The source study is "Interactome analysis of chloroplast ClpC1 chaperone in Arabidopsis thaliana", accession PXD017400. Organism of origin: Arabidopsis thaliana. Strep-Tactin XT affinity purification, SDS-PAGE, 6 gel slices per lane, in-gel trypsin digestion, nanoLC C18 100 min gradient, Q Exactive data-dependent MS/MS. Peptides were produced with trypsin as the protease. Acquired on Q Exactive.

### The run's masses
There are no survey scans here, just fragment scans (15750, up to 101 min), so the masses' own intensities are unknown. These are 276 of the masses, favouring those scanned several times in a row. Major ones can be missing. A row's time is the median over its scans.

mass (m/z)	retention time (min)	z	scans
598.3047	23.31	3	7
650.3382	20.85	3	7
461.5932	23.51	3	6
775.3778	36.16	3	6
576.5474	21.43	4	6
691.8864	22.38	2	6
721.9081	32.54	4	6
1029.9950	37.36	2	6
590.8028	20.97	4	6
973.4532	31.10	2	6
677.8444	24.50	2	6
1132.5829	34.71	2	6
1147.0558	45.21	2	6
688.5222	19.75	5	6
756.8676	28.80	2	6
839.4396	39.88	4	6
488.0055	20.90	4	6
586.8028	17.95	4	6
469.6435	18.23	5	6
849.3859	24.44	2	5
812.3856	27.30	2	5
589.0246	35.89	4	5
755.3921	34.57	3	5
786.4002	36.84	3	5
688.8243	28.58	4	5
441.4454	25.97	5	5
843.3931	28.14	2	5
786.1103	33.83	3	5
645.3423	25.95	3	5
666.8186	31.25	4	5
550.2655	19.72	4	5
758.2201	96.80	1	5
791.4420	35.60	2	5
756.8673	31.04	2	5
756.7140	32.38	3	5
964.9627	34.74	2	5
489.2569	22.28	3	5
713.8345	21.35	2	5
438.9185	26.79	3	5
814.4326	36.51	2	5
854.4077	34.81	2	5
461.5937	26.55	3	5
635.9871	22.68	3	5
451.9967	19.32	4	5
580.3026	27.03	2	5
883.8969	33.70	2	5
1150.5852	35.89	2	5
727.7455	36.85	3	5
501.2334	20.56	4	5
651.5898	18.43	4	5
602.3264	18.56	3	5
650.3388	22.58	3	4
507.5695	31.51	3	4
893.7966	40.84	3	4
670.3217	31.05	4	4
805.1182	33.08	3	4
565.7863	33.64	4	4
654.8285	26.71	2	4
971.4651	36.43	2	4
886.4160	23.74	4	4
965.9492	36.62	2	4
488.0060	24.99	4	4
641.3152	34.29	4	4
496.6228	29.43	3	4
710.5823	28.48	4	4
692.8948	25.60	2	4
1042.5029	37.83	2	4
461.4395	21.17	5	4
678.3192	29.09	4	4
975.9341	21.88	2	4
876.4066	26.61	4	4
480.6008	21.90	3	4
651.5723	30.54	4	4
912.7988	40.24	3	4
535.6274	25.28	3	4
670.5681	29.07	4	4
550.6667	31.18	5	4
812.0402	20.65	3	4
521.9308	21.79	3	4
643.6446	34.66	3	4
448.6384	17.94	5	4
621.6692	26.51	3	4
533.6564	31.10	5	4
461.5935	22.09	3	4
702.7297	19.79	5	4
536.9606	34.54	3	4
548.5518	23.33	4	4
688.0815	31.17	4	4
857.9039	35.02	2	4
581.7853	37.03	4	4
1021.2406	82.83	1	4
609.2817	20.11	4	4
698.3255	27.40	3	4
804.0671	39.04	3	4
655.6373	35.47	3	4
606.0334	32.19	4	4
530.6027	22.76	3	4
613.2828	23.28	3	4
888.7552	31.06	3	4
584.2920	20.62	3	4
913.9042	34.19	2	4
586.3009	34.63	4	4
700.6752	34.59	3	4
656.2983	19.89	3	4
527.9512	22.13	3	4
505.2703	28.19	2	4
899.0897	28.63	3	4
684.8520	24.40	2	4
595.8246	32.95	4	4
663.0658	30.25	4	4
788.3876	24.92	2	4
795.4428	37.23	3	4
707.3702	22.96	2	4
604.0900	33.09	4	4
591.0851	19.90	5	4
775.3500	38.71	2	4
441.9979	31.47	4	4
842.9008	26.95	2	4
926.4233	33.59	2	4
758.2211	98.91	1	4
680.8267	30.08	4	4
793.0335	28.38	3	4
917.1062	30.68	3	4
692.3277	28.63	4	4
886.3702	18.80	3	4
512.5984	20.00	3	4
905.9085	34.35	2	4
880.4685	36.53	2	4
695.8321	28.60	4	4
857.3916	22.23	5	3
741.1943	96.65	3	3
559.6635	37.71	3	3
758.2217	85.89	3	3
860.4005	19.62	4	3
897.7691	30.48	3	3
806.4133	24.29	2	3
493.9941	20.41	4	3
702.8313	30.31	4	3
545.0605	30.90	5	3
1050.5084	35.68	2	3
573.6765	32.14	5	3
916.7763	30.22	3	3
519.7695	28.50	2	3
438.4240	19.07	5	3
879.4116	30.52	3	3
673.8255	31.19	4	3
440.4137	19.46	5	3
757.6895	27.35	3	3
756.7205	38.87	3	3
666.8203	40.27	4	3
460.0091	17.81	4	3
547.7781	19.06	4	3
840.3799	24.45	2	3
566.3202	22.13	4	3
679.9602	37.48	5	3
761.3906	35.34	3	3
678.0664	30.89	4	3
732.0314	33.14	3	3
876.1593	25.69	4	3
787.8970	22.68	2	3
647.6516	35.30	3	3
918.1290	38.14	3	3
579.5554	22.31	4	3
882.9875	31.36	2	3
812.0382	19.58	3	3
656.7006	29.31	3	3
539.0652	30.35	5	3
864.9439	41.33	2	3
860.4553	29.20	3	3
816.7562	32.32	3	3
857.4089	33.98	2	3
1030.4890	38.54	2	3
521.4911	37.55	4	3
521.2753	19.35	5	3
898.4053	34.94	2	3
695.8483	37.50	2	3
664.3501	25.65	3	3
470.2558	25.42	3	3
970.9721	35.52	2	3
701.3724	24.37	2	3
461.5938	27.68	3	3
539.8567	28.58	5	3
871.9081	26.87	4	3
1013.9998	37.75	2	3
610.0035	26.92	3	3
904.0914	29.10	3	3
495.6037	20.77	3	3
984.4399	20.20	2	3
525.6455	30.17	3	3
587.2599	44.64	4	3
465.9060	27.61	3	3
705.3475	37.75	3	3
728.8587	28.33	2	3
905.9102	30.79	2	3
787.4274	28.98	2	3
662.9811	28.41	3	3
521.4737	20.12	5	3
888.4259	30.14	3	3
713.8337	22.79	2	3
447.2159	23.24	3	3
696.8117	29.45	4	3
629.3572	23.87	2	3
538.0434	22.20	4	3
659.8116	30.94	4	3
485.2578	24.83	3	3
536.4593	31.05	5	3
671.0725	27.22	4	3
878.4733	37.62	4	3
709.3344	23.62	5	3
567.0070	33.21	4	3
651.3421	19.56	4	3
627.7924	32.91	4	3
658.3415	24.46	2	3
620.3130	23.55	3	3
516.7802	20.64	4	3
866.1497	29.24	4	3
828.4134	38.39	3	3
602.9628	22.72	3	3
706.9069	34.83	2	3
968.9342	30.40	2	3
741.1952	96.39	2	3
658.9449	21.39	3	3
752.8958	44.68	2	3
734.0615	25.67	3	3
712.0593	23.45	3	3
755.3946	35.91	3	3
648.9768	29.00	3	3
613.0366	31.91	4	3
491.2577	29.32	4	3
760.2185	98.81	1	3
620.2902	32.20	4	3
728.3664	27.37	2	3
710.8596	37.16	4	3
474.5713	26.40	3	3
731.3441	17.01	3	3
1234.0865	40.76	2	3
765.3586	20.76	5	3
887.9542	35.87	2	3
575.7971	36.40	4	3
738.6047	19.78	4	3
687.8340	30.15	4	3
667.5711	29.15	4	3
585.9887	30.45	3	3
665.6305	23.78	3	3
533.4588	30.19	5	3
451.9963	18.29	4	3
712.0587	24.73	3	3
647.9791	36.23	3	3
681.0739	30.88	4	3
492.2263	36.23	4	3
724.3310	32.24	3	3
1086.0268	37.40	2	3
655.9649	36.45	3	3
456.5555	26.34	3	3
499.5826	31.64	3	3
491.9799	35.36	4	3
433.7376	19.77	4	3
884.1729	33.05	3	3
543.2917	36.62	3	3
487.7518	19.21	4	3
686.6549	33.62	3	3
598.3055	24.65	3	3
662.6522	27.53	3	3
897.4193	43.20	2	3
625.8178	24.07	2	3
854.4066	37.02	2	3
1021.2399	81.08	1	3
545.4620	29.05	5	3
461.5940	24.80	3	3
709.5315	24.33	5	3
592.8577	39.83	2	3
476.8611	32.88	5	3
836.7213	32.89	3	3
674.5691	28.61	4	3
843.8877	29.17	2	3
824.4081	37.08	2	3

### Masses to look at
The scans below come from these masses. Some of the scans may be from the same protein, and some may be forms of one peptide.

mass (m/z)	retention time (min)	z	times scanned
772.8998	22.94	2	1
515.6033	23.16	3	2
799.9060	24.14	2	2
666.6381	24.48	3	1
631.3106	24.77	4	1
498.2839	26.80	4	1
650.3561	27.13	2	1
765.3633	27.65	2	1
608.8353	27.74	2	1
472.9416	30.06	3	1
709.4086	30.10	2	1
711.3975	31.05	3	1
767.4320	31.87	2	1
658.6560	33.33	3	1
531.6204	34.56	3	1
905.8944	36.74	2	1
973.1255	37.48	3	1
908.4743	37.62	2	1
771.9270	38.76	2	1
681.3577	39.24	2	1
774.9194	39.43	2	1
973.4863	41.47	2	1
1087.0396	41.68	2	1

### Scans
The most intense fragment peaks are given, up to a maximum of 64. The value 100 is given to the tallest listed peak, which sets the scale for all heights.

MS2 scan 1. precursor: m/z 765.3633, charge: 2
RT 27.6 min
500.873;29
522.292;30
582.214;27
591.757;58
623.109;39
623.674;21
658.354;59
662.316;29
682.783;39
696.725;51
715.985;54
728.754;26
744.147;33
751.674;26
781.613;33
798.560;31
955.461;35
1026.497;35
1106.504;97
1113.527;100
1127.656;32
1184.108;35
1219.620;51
Shortlist:
1. TSVESASSQMFIDK: fairly confident, 90%
Protein: UDP-glucose:glycoprotein glucosyltransferase (UGGT, Q0WL80)
Assignments: 522.292 -> y4, 662.316 -> y12-H2O++, 955.461 -> y8, 1026.497 -> y9, 1113.527 -> y10

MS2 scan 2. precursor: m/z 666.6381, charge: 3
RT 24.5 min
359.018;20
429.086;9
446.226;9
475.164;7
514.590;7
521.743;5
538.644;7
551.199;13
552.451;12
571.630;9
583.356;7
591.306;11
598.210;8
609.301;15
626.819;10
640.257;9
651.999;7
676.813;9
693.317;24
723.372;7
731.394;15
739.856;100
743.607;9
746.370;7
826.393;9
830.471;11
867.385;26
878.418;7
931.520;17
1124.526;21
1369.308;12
Shortlist:
1. (-17.03)-QMYNPEKEKEEYEAAR: fairly confident, 90%
Protein: Alpha-glucan water dikinase 1, chloroplastic (GWD1, Q9SAC6)
Assignments: 551.199 -> int EEYE, 609.301 -> y5, 626.819 -> y10++, 739.856 -> y12++, 867.385 -> y7, 878.418 -> y14++, 1124.526 -> y9

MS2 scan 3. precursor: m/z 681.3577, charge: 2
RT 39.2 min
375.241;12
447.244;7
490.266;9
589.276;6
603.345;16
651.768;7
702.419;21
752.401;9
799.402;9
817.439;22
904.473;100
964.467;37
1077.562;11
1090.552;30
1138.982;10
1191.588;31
Shortlist:
1. AVTWSDVLDTVR: confident, 99%
Protein: THO complex subunit 2 (THO2, F4IAT2)
Assignments: 375.241 -> y3, 490.266 -> y4, 603.345 -> y5, 702.419 -> y6, 817.439 -> y7, 904.473 -> y8, 1090.552 -> y9, 1191.588 -> y10

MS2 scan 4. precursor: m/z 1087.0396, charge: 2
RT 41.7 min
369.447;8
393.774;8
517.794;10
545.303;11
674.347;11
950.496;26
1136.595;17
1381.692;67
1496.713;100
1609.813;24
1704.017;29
Shortlist:
1. LTDSFLDGTSSVYLEELQR: fairly confident, 90%
Protein: 2-oxoglutarate dehydrogenase, mitochondrial (At3g55410, F4IWV2)
Assignments: 545.303 -> y4, 674.347 -> y5, 950.496 -> y7, 1136.595 -> y9, 1381.692 -> y12, 1496.713 -> y13, 1609.813 -> y14

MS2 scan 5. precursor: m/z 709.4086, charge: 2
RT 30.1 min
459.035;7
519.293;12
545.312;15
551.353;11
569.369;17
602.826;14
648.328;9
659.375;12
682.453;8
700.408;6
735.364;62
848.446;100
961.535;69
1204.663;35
Shortlist:
1. VLDKLLSESGLSR isolated at M+1: confident, 99%
Protein: UDP-glucose:glycoprotein glucosyltransferase (UGGT, Q0WL80)
Assignments: 519.293 -> y5, 545.312 -> y10++, 551.353 -> b5-H2O, 569.369 -> b5, 602.826 -> y11++, 648.328 -> y6, 659.375 -> y12++, 682.453 -> b6, 735.364 -> y7, 848.446 -> y8, 961.535 -> y9, 1204.663 -> y11

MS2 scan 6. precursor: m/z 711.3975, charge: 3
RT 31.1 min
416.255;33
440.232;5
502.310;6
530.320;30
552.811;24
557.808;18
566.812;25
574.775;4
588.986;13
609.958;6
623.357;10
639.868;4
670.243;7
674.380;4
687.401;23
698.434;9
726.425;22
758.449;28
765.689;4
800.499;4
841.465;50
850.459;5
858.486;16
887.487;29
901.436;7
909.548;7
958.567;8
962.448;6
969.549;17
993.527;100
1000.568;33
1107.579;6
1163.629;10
Shortlist:
1. RPYIPVDKYLEAGTLPTAK: confident, 99%
Protein: ATP synthase gamma chain 1, chloroplastic (ATPC1, Q01908)
Assignments: 416.255 -> y4, 557.808 -> b9-H2O++, 566.812 -> b9++, 623.357 -> b10++, 687.401 -> y7, 698.434 -> a6, 726.425 -> b6, 758.449 -> y8, 841.465 -> b7, 850.459 -> b15-NH3++, 858.486 -> y16++, 887.487 -> y9, 969.549 -> b8, 993.527 -> b18++, 1000.568 -> y10, 1163.629 -> y11

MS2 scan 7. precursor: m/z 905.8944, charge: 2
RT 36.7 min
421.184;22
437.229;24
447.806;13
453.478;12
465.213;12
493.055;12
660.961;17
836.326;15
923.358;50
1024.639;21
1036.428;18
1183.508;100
Shortlist:
1. YGPFYFISGNEDNC(+57.02)K: fairly confident, 90%
Protein: Early nodulin-like protein 2 (ENODL2, Q9T076)
Assignments: 421.184 -> y3, 465.213 -> b4, 836.326 -> y7, 923.358 -> y8, 1036.428 -> y9, 1183.508 -> y10

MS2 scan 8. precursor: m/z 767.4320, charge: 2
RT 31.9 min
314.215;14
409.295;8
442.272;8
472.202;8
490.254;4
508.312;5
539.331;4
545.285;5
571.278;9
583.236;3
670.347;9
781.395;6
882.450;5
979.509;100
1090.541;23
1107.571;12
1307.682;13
Shortlist:
1. LLSLQPTSADVVYK: fairly confident, 90%
Protein: Alpha-glucan water dikinase 1, chloroplastic (GWD1, Q9SAC6)
Assignments: 472.202 -> int PTSAD, 490.254 -> y9++, 508.312 -> y4, 545.285 -> y10-H2O++, 781.395 -> y7, 882.450 -> y8, 979.509 -> y9, 1090.541 -> y10-NH3, 1107.571 -> y10, 1307.682 -> y12

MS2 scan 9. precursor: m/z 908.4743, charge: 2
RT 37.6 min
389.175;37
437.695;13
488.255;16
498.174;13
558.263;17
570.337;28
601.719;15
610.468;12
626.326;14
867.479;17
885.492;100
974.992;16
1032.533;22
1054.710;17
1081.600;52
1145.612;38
Shortlist:
1. SNINEILM(+15.99)PAFPGQLR: fairly confident, 90%
Protein: UDP-glucose:glycoprotein glucosyltransferase (UGGT, Q0WL80)
Assignments: 558.263 -> b5, 570.337 -> y5, 885.492 -> y8, 1032.533 -> y9, 1145.612 -> y10

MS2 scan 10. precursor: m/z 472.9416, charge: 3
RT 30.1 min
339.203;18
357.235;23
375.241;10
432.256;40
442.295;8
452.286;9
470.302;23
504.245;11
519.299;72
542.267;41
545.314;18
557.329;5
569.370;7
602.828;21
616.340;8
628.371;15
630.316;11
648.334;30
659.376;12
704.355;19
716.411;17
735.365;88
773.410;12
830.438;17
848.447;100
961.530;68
Shortlist:
1. VLDKLLSESGLSR: confident, 99%
Protein: UDP-glucose:glycoprotein glucosyltransferase (UGGT, Q0WL80)
Assignments: 375.241 -> y3, 432.256 -> y4, 470.302 -> int LDKL, 519.299 -> y5, 545.314 -> y10++, 569.370 -> b5, 602.828 -> y11++, 630.316 -> y6-H2O, 648.334 -> y6, 659.376 -> y12++, 735.365 -> y7, 830.438 -> y8-H2O, 848.447 -> y8, 961.530 -> y9

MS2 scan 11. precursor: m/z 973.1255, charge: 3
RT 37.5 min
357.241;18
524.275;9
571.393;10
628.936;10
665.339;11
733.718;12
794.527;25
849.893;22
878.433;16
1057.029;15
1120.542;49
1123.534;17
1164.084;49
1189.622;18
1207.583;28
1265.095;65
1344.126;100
Shortlist:
1. TESADSSEADIEQEHVDGAFVETILPK: tentative, 60%
Protein: UDP-glucose:glycoprotein glucosyltransferase (UGGT, Q0WL80), if the peptide is right
Assignments: 357.241 -> y3, 1120.542 -> y20++, 1207.583 -> y22++, 1265.095 -> y23++, 1344.126 -> y25++

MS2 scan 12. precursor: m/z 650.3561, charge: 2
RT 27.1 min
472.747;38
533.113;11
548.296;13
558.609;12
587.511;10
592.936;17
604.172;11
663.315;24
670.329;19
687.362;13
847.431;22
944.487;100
Shortlist:
1. IIEPAIDC(+57.02)IQK: fairly confident, 90%
Protein: Brefeldin A-inhibited guanine nucleotide-exchange protein 2 (BIG2, Q9LZX8)
Assignments: 472.747 -> y8++, 548.296 -> y4, 663.315 -> y5, 847.431 -> y7, 944.487 -> y8

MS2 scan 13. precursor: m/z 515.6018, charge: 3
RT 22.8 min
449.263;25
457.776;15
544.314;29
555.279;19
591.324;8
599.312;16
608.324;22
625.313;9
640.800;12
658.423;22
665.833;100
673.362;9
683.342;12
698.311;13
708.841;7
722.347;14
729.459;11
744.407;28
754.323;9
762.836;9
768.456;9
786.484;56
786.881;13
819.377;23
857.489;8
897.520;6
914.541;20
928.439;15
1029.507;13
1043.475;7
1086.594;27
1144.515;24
Shortlist:
1. TLDEGDQGALKEIR: confident, 99%
Protein: Alpha-glucan water dikinase 1, chloroplastic (GWD1, Q9SAC6)
Assignments: 449.263 -> y8-NH3++, 457.776 -> y8++, 599.312 -> y11-H2O++, 608.324 -> y11++, 658.423 -> y5, 665.833 -> y12++, 729.459 -> y6, 786.484 -> y7, 897.520 -> y8-NH3, 914.541 -> y8, 1086.594 -> y10

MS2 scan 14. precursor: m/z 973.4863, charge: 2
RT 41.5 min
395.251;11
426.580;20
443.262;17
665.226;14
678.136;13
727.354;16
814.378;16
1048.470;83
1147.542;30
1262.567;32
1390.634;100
Shortlist:
1. LTDLLQDVYASYPEYR: fairly confident, 90%
Protein: Alpha-glucan water dikinase 1, chloroplastic (GWD1, Q9SAC6)
Assignments: 727.354 -> y5, 814.378 -> y6, 1048.470 -> y8, 1147.542 -> y9, 1262.567 -> y10, 1390.634 -> y11

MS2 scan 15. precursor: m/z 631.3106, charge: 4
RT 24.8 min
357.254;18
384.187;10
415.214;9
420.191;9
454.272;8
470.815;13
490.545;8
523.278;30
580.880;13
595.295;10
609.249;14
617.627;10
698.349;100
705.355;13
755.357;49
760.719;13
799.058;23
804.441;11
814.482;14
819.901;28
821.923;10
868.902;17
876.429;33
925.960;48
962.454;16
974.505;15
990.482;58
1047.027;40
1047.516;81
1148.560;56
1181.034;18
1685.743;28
Shortlist:
1. GADSVLEVNKADYDAC(+57.02)NTKNPIK: fairly confident, 90%
Protein: Early nodulin-like protein 2 (ENODL2, Q9T076)
Assignments: 357.254 -> y3, 454.272 -> y4-NH3, 523.278 -> y9++, 698.349 -> y18+++, 755.357 -> y13++, 814.482 -> y7, 876.429 -> y15++, 925.960 -> y16++, 974.505 -> y8, 990.482 -> y17++, 1047.027 -> y18++

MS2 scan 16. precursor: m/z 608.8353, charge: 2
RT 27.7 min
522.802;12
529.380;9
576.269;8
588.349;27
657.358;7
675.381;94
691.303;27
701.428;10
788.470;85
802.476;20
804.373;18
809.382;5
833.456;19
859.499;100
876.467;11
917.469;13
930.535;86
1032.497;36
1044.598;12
Shortlist:
1. AGSAAALSSLVNR: fairly confident, 90%
Protein: Alpha-glucan water dikinase 1, chloroplastic (GWD1, Q9SAC6)
Assignments: 588.349 -> y5, 657.358 -> y6-H2O, 675.381 -> y6, 788.470 -> y7, 859.499 -> y8, 930.535 -> y9

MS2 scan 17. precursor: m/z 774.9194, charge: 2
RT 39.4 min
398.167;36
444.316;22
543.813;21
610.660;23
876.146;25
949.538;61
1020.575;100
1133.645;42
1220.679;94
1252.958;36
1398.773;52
Shortlist:
1. DNVSLAGYGVELALK: fairly confident, 90%
Protein: UDP-glucose:glycoprotein glucosyltransferase (UGGT, Q0WL80)
Assignments: 398.167 -> b4-H2O, 444.316 -> y4, 949.538 -> y9, 1020.575 -> y10, 1133.645 -> y11, 1220.679 -> y12

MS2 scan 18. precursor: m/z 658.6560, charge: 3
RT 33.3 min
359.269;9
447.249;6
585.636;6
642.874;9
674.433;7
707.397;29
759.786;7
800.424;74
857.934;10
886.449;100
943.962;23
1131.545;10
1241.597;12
Shortlist:
1. SDGDGEEERPVEALMVLK: fairly confident, 90%
Protein: Inositol hexakisphosphate and diphosphoinositol-pentakisphosphate kinase VIP1 (VIP1, F4J8C6)
Assignments: 359.269 -> y3, 642.874 -> y11++, 674.433 -> y6, 707.397 -> y12++, 800.424 -> y14++, 857.934 -> y15++, 886.449 -> y16++, 943.962 -> y17++

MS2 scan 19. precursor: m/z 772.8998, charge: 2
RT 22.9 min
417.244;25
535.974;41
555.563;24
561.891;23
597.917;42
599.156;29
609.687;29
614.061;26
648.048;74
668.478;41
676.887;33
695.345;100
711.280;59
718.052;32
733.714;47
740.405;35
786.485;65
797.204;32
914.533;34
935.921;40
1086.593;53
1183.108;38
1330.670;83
Same neutral mass as scan 13, in a different charge state and at about the same time. The peaks in common include that scan's y7, y8 and y10.
Shortlist:
1. TLDEGDQGALKEIR: fairly confident, 90%
Protein: Alpha-glucan water dikinase 1, chloroplastic (GWD1, Q9SAC6)
Assignments: 417.244 -> y3, 786.485 -> y7, 914.533 -> y8, 1086.593 -> y10, 1330.670 -> y12

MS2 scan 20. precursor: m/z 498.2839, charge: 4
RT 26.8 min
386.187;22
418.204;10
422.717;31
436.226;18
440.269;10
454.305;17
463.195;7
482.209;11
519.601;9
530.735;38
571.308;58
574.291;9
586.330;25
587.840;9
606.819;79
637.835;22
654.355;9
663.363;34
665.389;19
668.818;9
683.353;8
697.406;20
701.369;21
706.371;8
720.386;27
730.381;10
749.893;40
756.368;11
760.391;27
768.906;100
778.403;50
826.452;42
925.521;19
Shortlist:
1. LAGVIPNLADTVEKEHKR: confident, 99%
Protein: Eukaryotic translation initiation factor 3 subunit A (TIF3A1, Q9LD55)
Assignments: 440.269 -> y3, 454.305 -> b5, 571.308 -> y9++, 606.819 -> y10++, 654.355 -> y11-H2O++, 663.363 -> y11++, 665.389 -> b7, 697.406 -> y5, 720.386 -> y12++, 760.391 -> y13-NH3++, 768.906 -> y13++, 826.452 -> y6, 925.521 -> y7

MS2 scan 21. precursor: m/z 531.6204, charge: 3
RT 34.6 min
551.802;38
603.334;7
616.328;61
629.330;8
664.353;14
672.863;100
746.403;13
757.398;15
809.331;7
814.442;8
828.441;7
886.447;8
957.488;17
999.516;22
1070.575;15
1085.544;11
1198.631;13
Shortlist:
1. TFLEGFRLPGEAQK: fairly confident, 90%
Protein: Brefeldin A-inhibited guanine nucleotide-exchange protein 2 (BIG2, Q9LZX8)
Assignments: 551.802 -> y10++, 616.328 -> y11++, 629.330 -> y6, 664.353 -> y12-NH3++, 672.863 -> y12++, 746.403 -> y13++

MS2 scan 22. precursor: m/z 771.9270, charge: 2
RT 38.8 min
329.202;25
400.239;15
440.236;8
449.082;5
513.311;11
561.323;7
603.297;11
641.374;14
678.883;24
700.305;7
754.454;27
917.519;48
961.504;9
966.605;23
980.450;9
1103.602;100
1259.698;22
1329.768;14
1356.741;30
Shortlist:
1. VSPGVWYLQLAPGR: confident, 99%
Protein: UDP-glucose:glycoprotein glucosyltransferase (UGGT, Q0WL80)
Assignments: 513.311 -> y5, 641.374 -> y6, 678.883 -> y12++, 754.454 -> y7, 917.519 -> y8, 1103.602 -> y9, 1259.698 -> y11, 1356.741 -> y12

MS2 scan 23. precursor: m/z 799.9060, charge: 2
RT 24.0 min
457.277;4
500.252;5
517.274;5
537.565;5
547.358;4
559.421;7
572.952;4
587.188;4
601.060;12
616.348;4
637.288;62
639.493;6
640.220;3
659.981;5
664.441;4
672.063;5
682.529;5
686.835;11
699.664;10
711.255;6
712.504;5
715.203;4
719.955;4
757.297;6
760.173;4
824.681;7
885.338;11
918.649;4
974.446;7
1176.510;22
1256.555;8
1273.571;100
Shortlist:
1. LLVPSDGDDAVQQNK: fairly confident, 90%
Protein: UDP-glucose:glycoprotein glucosyltransferase (UGGT, Q0WL80)
Assignments: 500.252 -> y4-NH3, 517.274 -> y4, 616.348 -> y5, 637.288 -> y12++, 974.446 -> y9, 1176.510 -> y11, 1256.555 -> y12-NH3, 1273.571 -> y12

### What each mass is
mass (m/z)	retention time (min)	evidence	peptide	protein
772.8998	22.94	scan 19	TLDEGDQGALKEIR	GWD1
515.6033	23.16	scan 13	TLDEGDQGALKEIR	GWD1
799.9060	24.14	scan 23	LLVPSDGDDAVQQNK	UGGT
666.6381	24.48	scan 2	(-17.03)-QMYNPEKEKEEYEAAR	GWD1
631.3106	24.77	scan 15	GADSVLEVNKADYDAC(+57.02)NTKNPIK	ENODL2
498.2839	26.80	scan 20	LAGVIPNLADTVEKEHKR	TIF3A1
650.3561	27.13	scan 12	IIEPAIDC(+57.02)IQK	BIG2
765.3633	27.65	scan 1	TSVESASSQMFIDK	UGGT
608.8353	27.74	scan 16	AGSAAALSSLVNR	GWD1
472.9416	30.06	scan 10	VLDKLLSESGLSR	UGGT
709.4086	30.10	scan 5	VLDKLLSESGLSR isolated at M+1	UGGT
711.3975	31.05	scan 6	RPYIPVDKYLEAGTLPTAK	ATPC1
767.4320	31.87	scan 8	LLSLQPTSADVVYK	GWD1
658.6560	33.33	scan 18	SDGDGEEERPVEALMVLK	VIP1
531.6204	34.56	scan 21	TFLEGFRLPGEAQK	BIG2
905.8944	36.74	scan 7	YGPFYFISGNEDNC(+57.02)K	ENODL2
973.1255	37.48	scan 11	TESADSSEADIEQEHVDGAFVETILPK (uncertain)	UGGT, if the peptide is right
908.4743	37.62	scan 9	SNINEILM(+15.99)PAFPGQLR	UGGT
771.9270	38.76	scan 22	VSPGVWYLQLAPGR	UGGT
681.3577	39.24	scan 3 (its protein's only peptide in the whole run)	AVTWSDVLDTVR	THO2 (rests on one peptide)
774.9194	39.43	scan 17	DNVSLAGYGVELALK	UGGT
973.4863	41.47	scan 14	LTDLLQDVYASYPEYR	GWD1
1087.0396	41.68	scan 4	LTDSFLDGTSSVYLEELQR	2-oxoglutarate dehydrogenase, mitochondrial (F4IWV2)

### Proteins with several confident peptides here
- Scans 1, 5, 9, 10, 17, 22 and 23: 6 peptides of UDP-glucose:glycoprotein glucosyltransferase (UGGT, Q0WL80). These scans cover residues 248-262, 476-491, 705-717, 850-863, 1185-1198 and 1246-1260 of its 1613 residues. Scan 11 may belong here too.
- Scans 2, 8, 13, 14, 16 and 19: 5 peptides of Alpha-glucan water dikinase 1, chloroplastic (GWD1, Q9SAC6). These scans cover residues 230-245, 569-584, 917-929, 1035-1048 and 1146-1159 of its 1399 residues.
- Scans 7 and 15: 2 peptides of Early nodulin-like protein 2 (ENODL2, Q9T076). These scans cover residues 69-91 and 105-119 of its 349 residues.
- Scans 12 and 21: 2 peptides of Brefeldin A-inhibited guanine nucleotide-exchange protein 2 (BIG2, Q9LZX8). These scans cover residues 102-112 and 702-715 of its 1793 residues.